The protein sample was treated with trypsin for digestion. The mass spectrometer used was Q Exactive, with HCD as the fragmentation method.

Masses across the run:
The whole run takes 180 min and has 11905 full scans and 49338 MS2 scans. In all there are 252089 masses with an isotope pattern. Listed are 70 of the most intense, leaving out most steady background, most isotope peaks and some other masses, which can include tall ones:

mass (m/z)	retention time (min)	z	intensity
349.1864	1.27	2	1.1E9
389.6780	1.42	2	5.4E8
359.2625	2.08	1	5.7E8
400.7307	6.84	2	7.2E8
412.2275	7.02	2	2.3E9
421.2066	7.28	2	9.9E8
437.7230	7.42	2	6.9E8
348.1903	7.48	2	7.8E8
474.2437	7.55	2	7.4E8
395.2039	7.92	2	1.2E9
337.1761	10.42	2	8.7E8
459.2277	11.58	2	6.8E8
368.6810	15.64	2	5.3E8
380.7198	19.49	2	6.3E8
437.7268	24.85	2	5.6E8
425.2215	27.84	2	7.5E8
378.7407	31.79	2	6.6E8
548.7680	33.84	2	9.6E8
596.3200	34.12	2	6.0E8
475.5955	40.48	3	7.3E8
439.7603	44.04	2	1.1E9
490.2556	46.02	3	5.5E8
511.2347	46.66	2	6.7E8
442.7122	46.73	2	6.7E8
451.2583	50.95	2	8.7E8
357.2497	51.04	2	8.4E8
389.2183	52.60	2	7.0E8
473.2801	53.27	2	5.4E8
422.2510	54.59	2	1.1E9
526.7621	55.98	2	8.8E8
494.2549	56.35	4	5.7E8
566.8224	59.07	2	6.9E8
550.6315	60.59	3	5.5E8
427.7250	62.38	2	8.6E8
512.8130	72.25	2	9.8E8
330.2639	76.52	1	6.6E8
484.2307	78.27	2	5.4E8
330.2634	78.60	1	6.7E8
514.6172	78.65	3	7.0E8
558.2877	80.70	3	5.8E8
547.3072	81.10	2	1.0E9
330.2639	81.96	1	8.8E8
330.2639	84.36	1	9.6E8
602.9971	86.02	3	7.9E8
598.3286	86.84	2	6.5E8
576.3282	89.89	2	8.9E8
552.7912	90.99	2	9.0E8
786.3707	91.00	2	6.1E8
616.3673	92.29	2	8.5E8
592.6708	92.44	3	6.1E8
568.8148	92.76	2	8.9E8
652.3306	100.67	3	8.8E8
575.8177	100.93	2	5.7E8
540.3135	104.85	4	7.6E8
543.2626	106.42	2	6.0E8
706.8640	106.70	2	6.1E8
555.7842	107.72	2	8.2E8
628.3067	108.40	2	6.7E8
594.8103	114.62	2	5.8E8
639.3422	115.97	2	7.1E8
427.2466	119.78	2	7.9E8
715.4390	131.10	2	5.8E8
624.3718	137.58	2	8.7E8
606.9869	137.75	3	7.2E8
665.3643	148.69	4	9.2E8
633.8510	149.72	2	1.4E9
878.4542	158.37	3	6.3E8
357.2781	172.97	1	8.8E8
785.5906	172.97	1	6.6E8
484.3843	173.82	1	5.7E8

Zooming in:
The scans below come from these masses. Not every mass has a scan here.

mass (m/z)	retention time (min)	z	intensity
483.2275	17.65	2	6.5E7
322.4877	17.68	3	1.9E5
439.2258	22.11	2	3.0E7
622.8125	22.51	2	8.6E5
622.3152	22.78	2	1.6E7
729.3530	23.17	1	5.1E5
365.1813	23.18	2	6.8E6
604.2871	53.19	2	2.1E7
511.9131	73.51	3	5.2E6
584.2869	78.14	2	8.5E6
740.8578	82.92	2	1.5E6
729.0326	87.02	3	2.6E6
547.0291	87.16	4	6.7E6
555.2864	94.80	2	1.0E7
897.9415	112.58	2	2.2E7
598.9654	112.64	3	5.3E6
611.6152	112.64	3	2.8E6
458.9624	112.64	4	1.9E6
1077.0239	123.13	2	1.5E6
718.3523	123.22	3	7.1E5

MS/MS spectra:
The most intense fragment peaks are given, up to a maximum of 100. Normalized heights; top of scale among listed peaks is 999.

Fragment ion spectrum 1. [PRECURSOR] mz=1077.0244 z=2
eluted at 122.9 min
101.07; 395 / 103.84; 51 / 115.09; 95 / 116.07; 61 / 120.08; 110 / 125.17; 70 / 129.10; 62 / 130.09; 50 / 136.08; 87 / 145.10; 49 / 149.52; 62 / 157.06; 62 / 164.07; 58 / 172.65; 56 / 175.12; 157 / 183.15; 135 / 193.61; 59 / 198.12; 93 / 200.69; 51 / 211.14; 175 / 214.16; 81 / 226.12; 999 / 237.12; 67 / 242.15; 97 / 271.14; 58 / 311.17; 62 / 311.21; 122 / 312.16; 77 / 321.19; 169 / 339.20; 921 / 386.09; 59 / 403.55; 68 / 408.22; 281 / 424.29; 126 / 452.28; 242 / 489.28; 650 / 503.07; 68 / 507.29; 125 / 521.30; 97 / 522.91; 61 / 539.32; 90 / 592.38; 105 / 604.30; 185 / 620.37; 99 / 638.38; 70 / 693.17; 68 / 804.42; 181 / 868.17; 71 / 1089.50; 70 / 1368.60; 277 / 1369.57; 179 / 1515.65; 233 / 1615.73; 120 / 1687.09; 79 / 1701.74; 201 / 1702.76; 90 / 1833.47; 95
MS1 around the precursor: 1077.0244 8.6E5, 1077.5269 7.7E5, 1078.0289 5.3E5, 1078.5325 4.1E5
Ranking:
  LPQLSVFGNDYDTVDGTGVR, probability 0.99
Fragment assignments: {"int(PQ)": 226.12, "b3": 339.20, "y5": 489.28, "Q immonium": 101.07, "y13": 1368.60, "b4": 452.28, "y14": 1515.65, "y6": 604.30, "y8": 804.42, "b2": 211.14, "b3-18": 321.19, "y1": 175.12, "a2": 183.15, "a4": 424.29, "a3": 311.21, "F immonium": 120.08, "b6-18": 620.37, "int(QL)": 242.15, "b5-18": 521.30, "int(PQ-28)": 198.12, "b5": 539.32, "Y immonium": 136.08, "int(QL-28)": 214.16, "b6": 638.38}

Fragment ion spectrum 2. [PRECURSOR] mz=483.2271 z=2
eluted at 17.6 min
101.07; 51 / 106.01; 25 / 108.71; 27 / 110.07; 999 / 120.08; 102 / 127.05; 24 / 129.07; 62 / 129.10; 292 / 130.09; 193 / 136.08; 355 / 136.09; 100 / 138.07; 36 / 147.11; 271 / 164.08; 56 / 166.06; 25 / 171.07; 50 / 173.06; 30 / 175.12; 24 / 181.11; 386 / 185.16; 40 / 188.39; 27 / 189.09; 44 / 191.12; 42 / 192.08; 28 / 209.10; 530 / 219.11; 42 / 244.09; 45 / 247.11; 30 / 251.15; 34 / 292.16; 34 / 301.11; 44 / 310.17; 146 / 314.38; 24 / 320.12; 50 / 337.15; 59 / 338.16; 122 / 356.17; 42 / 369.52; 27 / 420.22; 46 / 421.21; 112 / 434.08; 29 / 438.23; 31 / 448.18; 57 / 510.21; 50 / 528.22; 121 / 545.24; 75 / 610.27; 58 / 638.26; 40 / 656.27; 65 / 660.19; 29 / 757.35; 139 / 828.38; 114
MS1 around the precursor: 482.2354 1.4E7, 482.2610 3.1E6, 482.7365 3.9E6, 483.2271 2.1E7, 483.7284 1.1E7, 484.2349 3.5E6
Ranking:
  HAFGDQYK, probability 0.99
Fragment assignments: {"H immonium": 110.07, "b2": 209.10, "a2": 181.11, "Y immonium": 136.08, "y1-18": 129.10, "y1": 147.11, "y1-17": 130.09, "y2": 310.17, "y6": 757.35, "b3-18": 338.16, "b5": 528.22, "y7": 828.38, "y3-17": 421.21, "F immonium": 120.08, "b6": 656.27, "y5": 610.27, "int(FGDQ)": 448.18, "Q immonium": 101.07, "b5-18": 510.21, "b6-17^2+": 320.12, "int(DQ)": 244.09, "int(GDQ)": 301.11, "int(AF)": 219.11, "int(AF-28)": 191.12, "b3": 356.17, "b6-18": 638.26, "y2-18": 292.16, "y3": 438.23, "int(GD)": 173.06}

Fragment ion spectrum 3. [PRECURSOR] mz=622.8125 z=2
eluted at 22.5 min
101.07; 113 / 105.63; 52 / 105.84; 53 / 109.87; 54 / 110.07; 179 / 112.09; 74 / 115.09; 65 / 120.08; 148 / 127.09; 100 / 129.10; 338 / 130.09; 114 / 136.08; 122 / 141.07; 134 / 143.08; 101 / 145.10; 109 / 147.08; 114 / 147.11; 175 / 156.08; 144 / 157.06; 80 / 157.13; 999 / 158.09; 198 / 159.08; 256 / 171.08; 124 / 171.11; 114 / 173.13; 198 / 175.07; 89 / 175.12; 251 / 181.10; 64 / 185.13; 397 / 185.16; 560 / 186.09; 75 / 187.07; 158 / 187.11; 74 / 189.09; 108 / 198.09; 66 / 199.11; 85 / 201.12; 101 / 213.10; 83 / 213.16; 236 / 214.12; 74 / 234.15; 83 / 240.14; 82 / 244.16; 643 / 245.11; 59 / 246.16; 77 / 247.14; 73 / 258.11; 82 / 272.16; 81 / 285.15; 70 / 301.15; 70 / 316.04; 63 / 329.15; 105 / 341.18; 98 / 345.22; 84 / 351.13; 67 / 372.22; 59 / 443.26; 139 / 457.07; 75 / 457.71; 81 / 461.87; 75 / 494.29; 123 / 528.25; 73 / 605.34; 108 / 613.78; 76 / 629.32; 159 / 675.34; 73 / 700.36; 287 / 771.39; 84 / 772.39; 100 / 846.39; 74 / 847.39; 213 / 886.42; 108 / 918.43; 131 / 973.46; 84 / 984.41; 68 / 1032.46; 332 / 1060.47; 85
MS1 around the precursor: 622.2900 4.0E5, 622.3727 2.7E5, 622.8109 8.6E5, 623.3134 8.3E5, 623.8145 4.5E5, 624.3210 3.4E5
Ranking:
  ALSSN(deam)AAADAQPK, probability 0.98
Fragment assignments: {"a2": 157.13, "y2": 244.16, "b2": 185.13, "y1-18": 129.10, "y7": 700.36, "y1": 147.11, "y6": 629.32, "y4": 443.26, "y1-17": 130.09, "Q immonium": 101.07, "y9": 886.42, "int(N(deam)AAA)": 329.15, "b4-18": 341.18, "y11": 1060.47, "y8": 771.39, "y10": 973.46, "int(N(deam)AA)": 258.11, "b3": 272.16, "int(AAA)": 214.12, "y3": 372.22}

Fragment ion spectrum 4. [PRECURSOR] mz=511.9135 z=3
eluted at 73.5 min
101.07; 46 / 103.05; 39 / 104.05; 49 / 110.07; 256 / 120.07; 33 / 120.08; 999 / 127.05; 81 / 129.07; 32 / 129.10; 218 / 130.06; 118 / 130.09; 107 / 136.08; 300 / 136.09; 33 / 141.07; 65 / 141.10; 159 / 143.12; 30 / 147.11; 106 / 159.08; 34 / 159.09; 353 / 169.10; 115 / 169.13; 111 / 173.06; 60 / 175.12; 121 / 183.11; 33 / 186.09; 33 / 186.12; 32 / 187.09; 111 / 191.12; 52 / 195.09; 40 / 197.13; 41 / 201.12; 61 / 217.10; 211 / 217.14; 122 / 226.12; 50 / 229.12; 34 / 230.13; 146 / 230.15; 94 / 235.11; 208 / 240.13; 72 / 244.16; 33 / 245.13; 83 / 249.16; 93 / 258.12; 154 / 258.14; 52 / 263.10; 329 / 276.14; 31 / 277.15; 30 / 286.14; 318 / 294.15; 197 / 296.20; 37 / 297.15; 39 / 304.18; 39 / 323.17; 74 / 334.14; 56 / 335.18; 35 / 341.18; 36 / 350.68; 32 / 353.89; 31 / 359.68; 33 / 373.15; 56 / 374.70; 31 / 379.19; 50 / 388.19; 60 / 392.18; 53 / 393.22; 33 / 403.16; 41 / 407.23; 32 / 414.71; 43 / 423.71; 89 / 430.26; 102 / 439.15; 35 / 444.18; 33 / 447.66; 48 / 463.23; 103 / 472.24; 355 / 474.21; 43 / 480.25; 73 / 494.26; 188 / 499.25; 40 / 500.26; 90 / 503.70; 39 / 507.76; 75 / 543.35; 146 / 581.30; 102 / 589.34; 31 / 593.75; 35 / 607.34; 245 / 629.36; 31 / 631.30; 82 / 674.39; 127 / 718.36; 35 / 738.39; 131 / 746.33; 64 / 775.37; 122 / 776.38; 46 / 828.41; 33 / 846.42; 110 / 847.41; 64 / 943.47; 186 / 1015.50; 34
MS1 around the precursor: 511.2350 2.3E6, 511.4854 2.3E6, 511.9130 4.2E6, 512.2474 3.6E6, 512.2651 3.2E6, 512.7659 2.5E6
Ranking:
  FDAWAPAGHTGTFR, probability 0.99
Fragment assignments: {"F immonium": 120.08, "y9^2+": 472.24, "W immonium": 159.09, "b2": 263.10, "H immonium": 110.07, "a2": 235.11, "y9": 943.47, "y7": 775.37, "y1": 175.12, "y8": 846.42, "y4-17": 463.23, "y5": 581.30, "y8^2+": 423.71, "y10^2+": 507.76, "y4": 480.25, "int(APA)": 240.13, "y7^2+": 388.19, "b3": 334.14, "int(DAW)": 373.15, "int(PAG)": 226.12, "y7-18^2+": 379.19, "y8-18^2+": 414.71, "y2-18": 304.18, "int(APAG)": 297.15, "y6": 718.36, "int(DAWA)": 444.18, "y6^2+": 359.68, "y8-18": 828.41, "y6-18^2+": 350.68}

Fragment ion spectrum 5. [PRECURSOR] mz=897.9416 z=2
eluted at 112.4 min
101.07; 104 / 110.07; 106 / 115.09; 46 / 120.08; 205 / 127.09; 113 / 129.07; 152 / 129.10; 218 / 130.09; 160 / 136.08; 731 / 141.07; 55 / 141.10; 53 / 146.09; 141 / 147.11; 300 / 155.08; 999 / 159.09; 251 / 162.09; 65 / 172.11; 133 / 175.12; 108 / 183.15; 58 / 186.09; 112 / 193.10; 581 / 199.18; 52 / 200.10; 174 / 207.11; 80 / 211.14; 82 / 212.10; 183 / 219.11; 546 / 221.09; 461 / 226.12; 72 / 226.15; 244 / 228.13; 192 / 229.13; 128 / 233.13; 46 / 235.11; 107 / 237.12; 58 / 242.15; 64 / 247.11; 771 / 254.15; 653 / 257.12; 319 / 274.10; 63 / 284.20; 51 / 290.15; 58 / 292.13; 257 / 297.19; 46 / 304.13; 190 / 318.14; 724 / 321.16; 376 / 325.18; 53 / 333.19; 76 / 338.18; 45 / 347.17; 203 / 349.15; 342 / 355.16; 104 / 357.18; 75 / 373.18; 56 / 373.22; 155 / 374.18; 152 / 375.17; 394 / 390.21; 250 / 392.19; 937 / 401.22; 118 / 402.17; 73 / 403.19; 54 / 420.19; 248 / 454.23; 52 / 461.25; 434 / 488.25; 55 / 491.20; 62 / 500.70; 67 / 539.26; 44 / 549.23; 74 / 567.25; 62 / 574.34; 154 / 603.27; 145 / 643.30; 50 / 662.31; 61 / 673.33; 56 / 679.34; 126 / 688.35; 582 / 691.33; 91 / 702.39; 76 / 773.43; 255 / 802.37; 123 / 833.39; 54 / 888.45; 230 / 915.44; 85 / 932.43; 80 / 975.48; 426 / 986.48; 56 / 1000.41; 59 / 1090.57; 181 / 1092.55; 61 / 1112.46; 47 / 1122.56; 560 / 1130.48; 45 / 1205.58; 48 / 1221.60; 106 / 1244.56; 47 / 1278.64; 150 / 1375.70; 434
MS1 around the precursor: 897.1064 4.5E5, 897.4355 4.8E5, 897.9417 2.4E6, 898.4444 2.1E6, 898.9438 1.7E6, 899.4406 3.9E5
Ranking:
  GYAGAPGVFSDAQIAGWK, probability 0.99
Fragment assignments: {"a5": 392.19, "Y immonium": 136.08, "int(PGV)": 254.15, "y13^2+": 688.35, "a2": 193.10, "y10": 1122.56, "b2": 221.09, "y13": 1375.70, "y4": 461.25, "y9": 975.48, "a4": 321.16, "b4": 349.15, "y1": 147.11, "b3": 292.13, "y7": 773.43, "W immonium": 159.09, "y3": 390.21, "b5": 420.19, "y8": 888.45, "y1-18": 129.10, "F immonium": 120.08, "int(AGA)": 200.10, "y1-17": 130.09, "y5": 574.34, "y12": 1278.64, "int(PGVFSD)": 603.27, "y13-18^2+": 679.34, "int(PGVF)": 401.22, "Q immonium": 101.07, "y2": 333.19, "y6": 702.39, "b5-18": 402.17, "int(GAP)": 226.12, "int(IAG)": 242.15, "int(SDA)": 274.10, "b8": 673.33, "y9^2+": 488.25, "int(APGV)": 325.18}

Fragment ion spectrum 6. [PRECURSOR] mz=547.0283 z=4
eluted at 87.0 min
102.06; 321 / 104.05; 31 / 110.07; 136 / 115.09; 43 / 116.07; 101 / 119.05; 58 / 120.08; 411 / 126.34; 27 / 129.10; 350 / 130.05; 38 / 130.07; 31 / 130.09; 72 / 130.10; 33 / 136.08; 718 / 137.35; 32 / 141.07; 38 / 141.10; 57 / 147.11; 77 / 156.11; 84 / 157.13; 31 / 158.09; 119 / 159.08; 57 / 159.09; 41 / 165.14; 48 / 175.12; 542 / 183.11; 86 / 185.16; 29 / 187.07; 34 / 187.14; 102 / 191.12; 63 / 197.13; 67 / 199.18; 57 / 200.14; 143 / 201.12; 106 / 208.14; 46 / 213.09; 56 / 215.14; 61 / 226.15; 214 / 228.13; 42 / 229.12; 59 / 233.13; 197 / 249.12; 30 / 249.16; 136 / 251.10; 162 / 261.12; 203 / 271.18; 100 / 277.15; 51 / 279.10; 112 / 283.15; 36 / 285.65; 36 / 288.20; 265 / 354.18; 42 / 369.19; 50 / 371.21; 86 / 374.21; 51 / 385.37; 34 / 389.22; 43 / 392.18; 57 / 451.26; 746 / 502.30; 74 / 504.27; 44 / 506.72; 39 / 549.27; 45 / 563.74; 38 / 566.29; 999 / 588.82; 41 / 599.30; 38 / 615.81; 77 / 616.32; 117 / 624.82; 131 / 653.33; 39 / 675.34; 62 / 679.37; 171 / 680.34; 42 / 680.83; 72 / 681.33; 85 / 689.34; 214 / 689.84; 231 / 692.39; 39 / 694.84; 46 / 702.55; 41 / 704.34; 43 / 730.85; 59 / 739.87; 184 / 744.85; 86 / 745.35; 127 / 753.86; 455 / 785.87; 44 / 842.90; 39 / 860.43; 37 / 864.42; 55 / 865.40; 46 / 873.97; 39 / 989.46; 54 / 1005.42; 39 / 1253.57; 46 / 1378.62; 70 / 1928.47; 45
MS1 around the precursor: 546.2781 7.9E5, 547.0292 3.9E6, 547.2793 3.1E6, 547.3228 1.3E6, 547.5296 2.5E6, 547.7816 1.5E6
Ranking:
  KPYLNYTRPDEEIDYLR, probability 0.99
Fragment assignments: {"y4": 566.29, "y3": 451.26, "Y immonium": 136.08, "y1": 175.12, "b12^2+": 753.86, "E immonium": 102.06, "y2": 288.20, "b11^2+ isotope": 689.84, "b11^2+": 689.34, "b2": 226.15, "int(PY)": 261.12, "int(PY-28)": 233.13, "y5": 679.37, "int(DY-28)": 251.10, "int(LN-28)": 200.14, "int(YL-28)": 249.16, "b10^2+": 624.82, "b12-17^2+": 745.35, "y1-17": 158.09, "int(DY)": 279.10, "int(ID-28)": 201.12, "y2-17": 271.18, "b3-18": 371.21, "b12-18^2+": 744.85, "b11-17^2+ isotope": 681.33, "b10-18^2+": 615.81, "b4": 502.30, "b11-17^2+": 680.83, "int(ID)": 229.12, "int(IDY)": 392.18, "int(PD)": 213.09, "int(YL)": 277.15, "int(PYL)": 374.21, "int(RPD)": 369.19, "b2-18": 208.14, "y11-18^2+": 694.84, "y4-17": 549.27, "b3": 389.22, "int(LN)": 228.13, "b11-18^2+": 680.34, "y10^2+": 653.33}

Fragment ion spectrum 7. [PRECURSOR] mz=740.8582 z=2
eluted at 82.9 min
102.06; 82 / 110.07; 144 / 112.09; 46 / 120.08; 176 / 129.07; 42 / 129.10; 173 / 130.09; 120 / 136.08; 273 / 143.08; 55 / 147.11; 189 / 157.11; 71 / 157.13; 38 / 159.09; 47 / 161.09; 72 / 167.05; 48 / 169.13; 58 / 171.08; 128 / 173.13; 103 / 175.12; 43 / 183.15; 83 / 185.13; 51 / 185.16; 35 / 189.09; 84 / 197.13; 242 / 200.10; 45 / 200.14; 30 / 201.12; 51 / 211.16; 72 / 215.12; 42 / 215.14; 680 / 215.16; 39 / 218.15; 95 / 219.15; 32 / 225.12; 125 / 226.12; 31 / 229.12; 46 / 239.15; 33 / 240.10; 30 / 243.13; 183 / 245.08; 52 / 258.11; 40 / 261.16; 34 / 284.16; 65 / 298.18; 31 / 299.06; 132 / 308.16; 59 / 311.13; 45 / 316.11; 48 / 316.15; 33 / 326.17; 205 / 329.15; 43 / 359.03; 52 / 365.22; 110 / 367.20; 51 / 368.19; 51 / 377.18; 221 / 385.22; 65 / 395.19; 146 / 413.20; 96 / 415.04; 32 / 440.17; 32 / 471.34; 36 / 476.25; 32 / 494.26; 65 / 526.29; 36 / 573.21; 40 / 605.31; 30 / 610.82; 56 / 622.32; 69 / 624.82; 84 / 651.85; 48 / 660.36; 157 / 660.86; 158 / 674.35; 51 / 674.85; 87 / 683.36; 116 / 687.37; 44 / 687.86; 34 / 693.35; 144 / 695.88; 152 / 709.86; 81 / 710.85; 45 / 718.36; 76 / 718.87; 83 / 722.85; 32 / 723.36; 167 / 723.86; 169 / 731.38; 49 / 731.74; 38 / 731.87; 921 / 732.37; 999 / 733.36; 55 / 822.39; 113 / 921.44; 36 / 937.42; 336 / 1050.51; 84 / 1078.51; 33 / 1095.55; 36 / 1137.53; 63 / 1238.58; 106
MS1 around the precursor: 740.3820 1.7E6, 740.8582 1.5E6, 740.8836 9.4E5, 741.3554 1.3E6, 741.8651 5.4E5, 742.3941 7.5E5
Ranking: unassigned

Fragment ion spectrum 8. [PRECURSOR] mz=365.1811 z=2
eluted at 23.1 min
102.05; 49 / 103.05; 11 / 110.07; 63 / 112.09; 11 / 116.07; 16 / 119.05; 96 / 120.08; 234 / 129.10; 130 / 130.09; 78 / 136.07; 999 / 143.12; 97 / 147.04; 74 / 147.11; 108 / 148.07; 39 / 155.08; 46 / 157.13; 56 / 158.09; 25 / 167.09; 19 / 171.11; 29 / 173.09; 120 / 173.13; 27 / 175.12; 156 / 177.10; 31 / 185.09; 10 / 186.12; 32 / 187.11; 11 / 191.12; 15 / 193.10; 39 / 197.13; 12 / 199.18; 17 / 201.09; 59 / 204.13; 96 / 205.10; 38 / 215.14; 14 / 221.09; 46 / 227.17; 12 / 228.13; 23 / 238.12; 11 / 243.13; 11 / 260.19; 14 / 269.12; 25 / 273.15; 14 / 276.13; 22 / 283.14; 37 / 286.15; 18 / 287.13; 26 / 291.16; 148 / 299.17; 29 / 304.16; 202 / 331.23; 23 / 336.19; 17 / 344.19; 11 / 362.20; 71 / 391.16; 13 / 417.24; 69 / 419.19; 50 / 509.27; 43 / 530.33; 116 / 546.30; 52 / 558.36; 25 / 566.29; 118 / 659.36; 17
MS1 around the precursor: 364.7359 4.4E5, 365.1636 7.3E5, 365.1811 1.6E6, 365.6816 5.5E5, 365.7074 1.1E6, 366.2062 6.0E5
Ranking:
  YGFASGK, probability 0.95
Fragment assignments: {"Y immonium": 136.07, "F immonium": 120.08, "y3": 291.16, "y1-18": 129.10, "y4-17^2+": 173.09, "y6": 566.29, "y1": 147.11, "y2": 204.13, "y1-17": 130.09, "y4": 362.20, "b2": 221.09, "y5": 509.27, "a2": 193.10, "int(GF)": 205.10, "y2-18": 186.12, "int(GF-28)": 177.10, "int(GFA)": 276.13, "y3-18": 273.15, "y4-18": 344.19, "y2-17": 187.11}

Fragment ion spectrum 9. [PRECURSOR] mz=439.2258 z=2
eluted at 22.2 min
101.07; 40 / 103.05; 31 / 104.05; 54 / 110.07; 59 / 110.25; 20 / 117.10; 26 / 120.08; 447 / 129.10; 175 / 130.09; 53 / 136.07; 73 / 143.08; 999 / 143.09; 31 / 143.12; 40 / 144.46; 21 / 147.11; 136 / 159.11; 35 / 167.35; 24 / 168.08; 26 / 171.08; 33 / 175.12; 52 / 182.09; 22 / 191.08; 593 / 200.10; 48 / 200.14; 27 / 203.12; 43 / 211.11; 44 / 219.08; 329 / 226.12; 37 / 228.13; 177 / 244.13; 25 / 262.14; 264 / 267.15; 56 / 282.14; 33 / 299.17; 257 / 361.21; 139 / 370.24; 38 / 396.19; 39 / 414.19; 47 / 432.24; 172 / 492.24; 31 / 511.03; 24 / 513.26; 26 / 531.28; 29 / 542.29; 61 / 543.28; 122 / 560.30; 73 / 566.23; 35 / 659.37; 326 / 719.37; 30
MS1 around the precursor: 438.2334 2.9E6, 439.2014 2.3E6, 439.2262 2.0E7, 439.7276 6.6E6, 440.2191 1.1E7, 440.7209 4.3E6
Ranking:
  SMVQAVDK, probability 0.99
Fragment assignments: {"a2": 191.08, "b2": 219.08, "y6": 659.37, "y2": 262.14, "int(VQA)": 299.17, "int(VQ)": 228.13, "y1-18": 129.10, "y4": 432.24, "y3": 361.21, "y1": 147.11, "y5-17": 543.28, "y5": 560.30, "y5-18": 542.29, "M immonium": 104.05, "y1-17": 130.09, "int(QA)": 200.10, "int(QAVD)": 414.19, "Q immonium": 101.07, "int(VQ-28)": 200.14, "y2-18": 244.13}

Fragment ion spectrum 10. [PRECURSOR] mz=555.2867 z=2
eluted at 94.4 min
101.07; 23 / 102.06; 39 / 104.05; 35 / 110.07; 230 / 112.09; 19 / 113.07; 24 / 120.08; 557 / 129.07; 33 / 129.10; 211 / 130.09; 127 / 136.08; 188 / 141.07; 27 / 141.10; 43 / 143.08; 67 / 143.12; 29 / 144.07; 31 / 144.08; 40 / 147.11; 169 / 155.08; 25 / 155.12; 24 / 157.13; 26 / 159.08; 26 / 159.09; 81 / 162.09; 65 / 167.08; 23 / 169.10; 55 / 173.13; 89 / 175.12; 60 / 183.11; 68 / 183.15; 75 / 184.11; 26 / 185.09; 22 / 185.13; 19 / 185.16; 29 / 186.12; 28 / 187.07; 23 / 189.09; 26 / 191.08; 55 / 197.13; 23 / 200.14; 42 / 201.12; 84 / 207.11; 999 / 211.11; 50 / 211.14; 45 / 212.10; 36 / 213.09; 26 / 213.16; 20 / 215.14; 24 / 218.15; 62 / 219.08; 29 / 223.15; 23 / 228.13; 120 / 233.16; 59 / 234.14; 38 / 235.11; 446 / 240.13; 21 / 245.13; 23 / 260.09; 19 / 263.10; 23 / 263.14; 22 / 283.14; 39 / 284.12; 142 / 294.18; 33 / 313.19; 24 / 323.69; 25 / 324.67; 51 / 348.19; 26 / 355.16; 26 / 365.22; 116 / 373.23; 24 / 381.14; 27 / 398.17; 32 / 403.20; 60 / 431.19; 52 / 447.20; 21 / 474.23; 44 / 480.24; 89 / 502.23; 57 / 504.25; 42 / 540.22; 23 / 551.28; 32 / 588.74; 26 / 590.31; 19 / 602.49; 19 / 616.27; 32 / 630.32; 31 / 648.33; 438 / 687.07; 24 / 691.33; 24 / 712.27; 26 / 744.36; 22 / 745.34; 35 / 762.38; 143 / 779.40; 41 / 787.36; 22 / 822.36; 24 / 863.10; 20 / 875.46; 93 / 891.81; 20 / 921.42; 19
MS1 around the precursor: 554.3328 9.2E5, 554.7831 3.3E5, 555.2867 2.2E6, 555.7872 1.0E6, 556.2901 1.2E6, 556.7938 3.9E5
Ranking:
  SFINPADFAK, probability 0.99
Fragment assignments: {"a2": 207.11, "F immonium": 120.08, "b2": 235.11, "y6": 648.33, "y1-18": 129.10, "y1": 147.11, "y7": 762.38, "int(PAD)": 284.12, "y1-17": 130.09, "int(IN)": 228.13, "y3": 365.22, "y8": 875.46, "y4": 480.24, "y2-17": 201.12, "y2": 218.15, "int(PADFA)": 502.23, "int(PA)": 169.10, "int(PADF)": 431.19, "y6^2+": 324.67, "int(PA-28)": 141.10, "y2-18": 200.14, "int(NPA)": 283.14, "int(NP)": 212.10, "b7": 745.34, "y5": 551.28, "int(NPAD)": 398.17, "b6": 630.32, "int(NP-28)": 184.11, "b3": 348.19, "int(AD)": 187.07, "int(DF)": 263.10, "y7-18": 744.36}

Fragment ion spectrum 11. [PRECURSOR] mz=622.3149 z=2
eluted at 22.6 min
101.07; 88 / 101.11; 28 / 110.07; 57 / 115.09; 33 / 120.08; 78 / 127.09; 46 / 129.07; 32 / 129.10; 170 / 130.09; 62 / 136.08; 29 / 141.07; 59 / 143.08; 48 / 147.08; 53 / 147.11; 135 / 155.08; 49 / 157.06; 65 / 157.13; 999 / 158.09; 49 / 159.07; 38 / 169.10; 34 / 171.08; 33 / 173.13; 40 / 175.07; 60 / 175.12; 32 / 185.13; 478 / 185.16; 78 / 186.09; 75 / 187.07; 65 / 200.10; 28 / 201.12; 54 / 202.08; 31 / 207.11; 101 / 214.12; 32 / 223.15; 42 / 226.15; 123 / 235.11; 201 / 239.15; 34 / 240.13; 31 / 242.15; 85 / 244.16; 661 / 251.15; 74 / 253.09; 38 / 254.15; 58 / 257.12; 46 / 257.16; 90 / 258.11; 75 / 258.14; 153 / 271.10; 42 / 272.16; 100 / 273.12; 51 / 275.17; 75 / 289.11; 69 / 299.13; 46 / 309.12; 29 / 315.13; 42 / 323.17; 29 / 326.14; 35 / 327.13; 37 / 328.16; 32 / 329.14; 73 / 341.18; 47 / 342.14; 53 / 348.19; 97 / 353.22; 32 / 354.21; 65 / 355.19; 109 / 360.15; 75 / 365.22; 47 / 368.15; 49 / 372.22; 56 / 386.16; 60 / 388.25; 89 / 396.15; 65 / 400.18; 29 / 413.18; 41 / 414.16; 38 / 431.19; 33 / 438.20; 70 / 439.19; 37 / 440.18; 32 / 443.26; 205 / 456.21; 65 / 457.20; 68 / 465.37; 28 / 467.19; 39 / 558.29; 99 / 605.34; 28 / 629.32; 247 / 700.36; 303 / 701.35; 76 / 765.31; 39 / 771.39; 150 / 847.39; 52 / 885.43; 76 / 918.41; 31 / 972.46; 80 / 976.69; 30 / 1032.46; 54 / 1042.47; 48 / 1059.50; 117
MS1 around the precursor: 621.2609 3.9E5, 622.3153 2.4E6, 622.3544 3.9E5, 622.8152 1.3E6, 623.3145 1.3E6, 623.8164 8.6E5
Against scan 3, the neutral mass is about 1.00 Da lighter. Shared peaks include that scan's b3, y1, y2, y3, y4, y6, y7 and y8. Shifted by that mass: scan 3's y9 to 885.43, y10 to 972.46, y11 to 1059.50.
Ranking:
  ALSSNAAADAQPK, probability 0.99
Fragment assignments: {"a2": 157.13, "y2": 244.16, "b2": 185.13, "y7": 700.36, "y6": 629.32, "y4": 443.26, "y1-18": 129.10, "y8": 771.39, "y1": 147.11, "y2-18": 226.15, "y11": 1059.50, "y3-17": 355.19, "b3": 272.16, "y5": 558.29, "Q immonium": 101.07, "y10": 972.46, "y9": 885.43, "int(NA)": 186.09, "int(AAD)": 258.11, "int(SSNA)": 360.15, "int(AAAD)": 329.14, "int(SSN)": 289.11, "y3-18": 354.21, "int(AD)": 187.07, "int(SS-18)": 157.06, "b5-17": 456.21, "y1-17": 130.09, "int(ADAQ)": 386.16, "int(SS)": 175.07, "b3-18": 254.15, "y3": 372.22, "int(LS)": 201.12, "int(SS-28)": 147.08, "int(SNA)": 273.12, "int(NA-28)": 158.09, "int(AA)": 143.08, "y11-17": 1042.47, "b4-18": 341.18, "int(NAA)": 257.12, "int(SSN-18)": 271.10, "int(DAQ)": 315.13, "int(LS-28)": 173.13, "int(AD-28)": 159.07, "int(AA-28)": 115.09, "int(AAA)": 214.12, "int(NAAA)": 328.16, "int(SN)": 202.08, "int(AQ)": 200.10, "K immonium": 101.11}

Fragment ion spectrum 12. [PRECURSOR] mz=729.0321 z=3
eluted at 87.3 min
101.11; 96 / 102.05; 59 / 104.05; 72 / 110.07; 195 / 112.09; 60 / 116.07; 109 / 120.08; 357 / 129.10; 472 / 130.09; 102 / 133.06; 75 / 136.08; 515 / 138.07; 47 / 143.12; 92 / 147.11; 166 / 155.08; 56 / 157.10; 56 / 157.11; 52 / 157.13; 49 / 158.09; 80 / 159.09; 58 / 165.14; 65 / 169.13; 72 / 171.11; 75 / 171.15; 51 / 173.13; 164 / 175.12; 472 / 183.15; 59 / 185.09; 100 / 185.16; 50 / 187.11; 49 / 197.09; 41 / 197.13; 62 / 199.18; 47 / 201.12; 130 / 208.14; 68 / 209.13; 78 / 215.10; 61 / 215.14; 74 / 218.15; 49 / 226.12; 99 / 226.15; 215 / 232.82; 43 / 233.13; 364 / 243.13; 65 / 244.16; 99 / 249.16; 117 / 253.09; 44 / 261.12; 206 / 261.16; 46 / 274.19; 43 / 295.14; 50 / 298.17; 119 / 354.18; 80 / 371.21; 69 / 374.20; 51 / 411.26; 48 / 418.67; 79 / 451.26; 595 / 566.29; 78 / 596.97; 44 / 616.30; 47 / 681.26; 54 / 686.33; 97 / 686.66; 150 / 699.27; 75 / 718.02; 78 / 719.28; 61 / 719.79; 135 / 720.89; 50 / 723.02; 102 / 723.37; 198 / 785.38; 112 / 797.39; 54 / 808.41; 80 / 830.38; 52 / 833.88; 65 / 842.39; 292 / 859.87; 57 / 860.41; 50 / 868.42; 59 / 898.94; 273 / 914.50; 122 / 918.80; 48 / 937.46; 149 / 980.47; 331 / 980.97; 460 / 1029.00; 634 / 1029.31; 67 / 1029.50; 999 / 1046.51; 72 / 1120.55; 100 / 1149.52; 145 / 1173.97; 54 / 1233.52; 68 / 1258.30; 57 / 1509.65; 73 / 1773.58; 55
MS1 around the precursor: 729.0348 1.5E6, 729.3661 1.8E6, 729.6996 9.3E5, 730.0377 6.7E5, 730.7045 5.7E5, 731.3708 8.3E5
Same neutral mass as scan 6, in a different charge state and at about the same time. Shared peaks include that scan's b2, y1, y3 and y4.
Ranking:
  KPYLNYTRPDEEIDYLR, probability 0.99
Fragment assignments: {"y16^2+ isotope": 1029.50, "y16^2+": 1029.00, "y3": 451.26, "Y immonium": 136.08, "y1": 175.12, "y15^2+ isotope": 980.97, "y15^2+": 980.47, "y13^2+": 842.39, "y14^2+": 898.94, "b2": 226.15, "parent-17^3+": 723.37, "y16^3+ isotope": 686.66, "y7": 937.46, "y9": 1149.52, "y12^2+": 785.38, "parent-18^3+": 723.02, "y16^3+": 686.33, "a1": 101.11, "y6": 808.41, "y1-17": 158.09, "b2-17": 209.13, "y4": 566.29, "b3-18": 371.21, "b2-18": 208.14, "y13-17^2+": 833.88, "R-17 immonium": 112.09, "E immonium": 102.05, "y1-18": 157.11, "int(PYL)": 374.20, "b10-17^2+": 616.30}

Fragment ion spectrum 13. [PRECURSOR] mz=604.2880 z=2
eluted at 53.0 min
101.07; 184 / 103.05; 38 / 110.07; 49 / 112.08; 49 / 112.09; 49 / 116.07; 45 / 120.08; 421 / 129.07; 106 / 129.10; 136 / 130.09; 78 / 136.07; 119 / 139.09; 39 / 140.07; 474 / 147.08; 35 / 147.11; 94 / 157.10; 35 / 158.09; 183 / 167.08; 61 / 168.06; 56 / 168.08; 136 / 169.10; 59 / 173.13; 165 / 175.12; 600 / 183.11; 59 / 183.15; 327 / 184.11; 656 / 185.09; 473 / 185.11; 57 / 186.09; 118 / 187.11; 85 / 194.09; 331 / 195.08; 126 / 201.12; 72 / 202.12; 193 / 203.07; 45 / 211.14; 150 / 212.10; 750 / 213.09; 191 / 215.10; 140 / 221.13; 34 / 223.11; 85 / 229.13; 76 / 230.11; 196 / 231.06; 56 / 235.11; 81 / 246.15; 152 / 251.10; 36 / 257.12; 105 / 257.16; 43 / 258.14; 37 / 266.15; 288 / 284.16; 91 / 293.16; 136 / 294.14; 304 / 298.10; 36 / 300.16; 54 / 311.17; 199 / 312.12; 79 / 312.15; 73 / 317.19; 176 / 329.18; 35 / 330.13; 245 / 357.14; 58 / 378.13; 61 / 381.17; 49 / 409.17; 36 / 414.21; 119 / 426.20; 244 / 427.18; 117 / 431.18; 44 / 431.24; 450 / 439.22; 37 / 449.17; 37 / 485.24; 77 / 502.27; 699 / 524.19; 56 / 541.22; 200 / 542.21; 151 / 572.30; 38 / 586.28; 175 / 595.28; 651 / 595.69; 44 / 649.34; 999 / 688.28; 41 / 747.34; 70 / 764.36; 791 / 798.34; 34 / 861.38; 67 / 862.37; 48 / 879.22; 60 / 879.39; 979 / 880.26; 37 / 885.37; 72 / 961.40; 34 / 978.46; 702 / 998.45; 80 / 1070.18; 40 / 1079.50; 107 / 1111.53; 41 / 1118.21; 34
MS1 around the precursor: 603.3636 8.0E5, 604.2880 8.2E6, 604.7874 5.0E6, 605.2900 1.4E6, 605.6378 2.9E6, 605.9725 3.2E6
Ranking:
  QTVDDFANAAR, probability 0.99
Fragment assignments: {"y6": 649.34, "y8": 879.39, "y7": 764.36, "b2-18": 212.10, "y9": 978.46, "y5": 502.27, "parent-18^2+": 595.28, "y1": 175.12, "y4": 431.24, "F immonium": 120.08, "int(VDD)": 330.13, "b4-18": 426.20, "b5-18": 541.22, "b3-18": 311.17, "b2": 230.11, "a2": 202.12, "b2-17": 213.09, "a1": 101.07, "y1-17": 158.09, "y3": 317.19, "int(TV-28)": 173.13, "y2": 246.15, "b5-17": 542.21, "int(VD)": 215.10, "y4-17": 414.21, "int(AN)": 186.09, "b4-17": 427.18, "y10": 1079.50, "int(ANA)": 257.12, "int(VD-28)": 187.11, "y5-17": 485.24, "y2-17": 229.13, "b3-17": 312.15, "int(TV)": 201.12, "y7-17": 747.34, "y8-18": 861.38, "int(DDF)": 378.13, "int(TV-18)": 183.11, "int(DD)": 231.06, "y3-17": 300.16, "R-17 immonium": 112.09, "y8-17": 862.37, "int(DD-28)": 203.07, "int(DDFA)": 449.17, "b3": 329.18}

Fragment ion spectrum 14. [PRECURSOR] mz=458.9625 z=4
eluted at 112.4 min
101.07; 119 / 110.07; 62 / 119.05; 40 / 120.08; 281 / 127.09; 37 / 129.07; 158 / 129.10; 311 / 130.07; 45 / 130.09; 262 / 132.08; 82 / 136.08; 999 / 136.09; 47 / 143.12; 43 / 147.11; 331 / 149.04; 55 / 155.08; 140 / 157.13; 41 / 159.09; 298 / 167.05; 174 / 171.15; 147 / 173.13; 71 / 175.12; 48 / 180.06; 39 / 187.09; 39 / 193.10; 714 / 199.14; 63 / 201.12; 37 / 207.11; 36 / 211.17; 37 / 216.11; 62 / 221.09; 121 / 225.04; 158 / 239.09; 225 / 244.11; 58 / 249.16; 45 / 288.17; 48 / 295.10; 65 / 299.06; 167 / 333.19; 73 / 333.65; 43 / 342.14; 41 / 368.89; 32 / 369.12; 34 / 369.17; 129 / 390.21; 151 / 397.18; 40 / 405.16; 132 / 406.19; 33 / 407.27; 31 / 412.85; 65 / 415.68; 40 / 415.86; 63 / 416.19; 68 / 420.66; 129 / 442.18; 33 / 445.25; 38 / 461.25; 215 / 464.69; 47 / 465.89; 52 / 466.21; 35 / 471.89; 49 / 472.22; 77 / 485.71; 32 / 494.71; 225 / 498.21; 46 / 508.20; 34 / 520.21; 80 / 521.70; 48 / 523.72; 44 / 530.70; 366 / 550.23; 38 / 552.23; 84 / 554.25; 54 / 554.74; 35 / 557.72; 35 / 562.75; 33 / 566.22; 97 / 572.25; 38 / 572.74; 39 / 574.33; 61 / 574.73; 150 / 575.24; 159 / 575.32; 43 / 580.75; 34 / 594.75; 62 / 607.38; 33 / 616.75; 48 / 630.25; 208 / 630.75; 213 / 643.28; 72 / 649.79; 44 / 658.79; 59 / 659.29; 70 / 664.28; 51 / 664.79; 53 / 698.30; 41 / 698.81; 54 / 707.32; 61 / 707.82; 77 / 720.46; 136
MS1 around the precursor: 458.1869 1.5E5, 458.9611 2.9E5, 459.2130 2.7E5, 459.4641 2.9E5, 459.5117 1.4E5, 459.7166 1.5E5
Against scan 5, the neutral mass is about 37.95 Da heavier. Recurring here: scan 5's b2, y1, y2, y3, y4 and y5. Moved by the same mass, divided by the ion's charge: that scan's y13^2+ to 707.32.
Ranking:
  GYAGAPGVFSDAQIAGWK + a calcium ion in place of two protons (+37.947 Da) (site open), probability 0.90
Fragment assignments: {"Y immonium": 136.08, "a2": 193.10, "y1": 147.11, "y1-18": 129.10, "W immonium": 159.09, "F immonium": 120.08, "y1-17": 130.09, "y4": 461.25, "y3": 390.21, "b2": 221.09, "Q immonium": 101.07, "y13^2+ isotope": 707.82, "y2": 333.19, "y12^2+ isotope": 659.29, "y5": 574.33, "y13^2+": 707.32, "y12^2+": 658.79, "y13-17^2+": 698.81, "y12-18^2+": 649.79, "y10^2+": 580.75}

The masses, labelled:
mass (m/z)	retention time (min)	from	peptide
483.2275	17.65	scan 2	HAFGDQYK
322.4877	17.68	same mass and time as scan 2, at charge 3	HAFGDQYK
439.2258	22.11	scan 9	SMVQAVDK
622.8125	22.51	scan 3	ALSSN(deam)AAADAQPK
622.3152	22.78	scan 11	ALSSNAAADAQPK
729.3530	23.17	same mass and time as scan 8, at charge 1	YGFASGK
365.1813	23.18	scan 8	YGFASGK
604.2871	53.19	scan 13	QTVDDFANAAR
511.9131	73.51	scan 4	FDAWAPAGHTGTFR
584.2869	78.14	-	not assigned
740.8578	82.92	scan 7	not assigned
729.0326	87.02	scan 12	KPYLNYTRPDEEIDYLR
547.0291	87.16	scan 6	KPYLNYTRPDEEIDYLR
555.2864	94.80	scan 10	SFINPADFAK
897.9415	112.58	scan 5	GYAGAPGVFSDAQIAGWK
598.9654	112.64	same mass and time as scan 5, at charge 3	GYAGAPGVFSDAQIAGWK
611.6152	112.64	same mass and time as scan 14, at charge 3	GYAGAPGVFSDAQIAGWK with a calcium ion in place of two protons (+37.947 Da) (unlocalised)
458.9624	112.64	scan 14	GYAGAPGVFSDAQIAGWK plus a calcium ion in place of two protons (+37.947 Da), site not determined
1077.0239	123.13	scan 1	LPQLSVFGNDYDTVDGTGVR
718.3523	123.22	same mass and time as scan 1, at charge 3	LPQLSVFGNDYDTVDGTGVR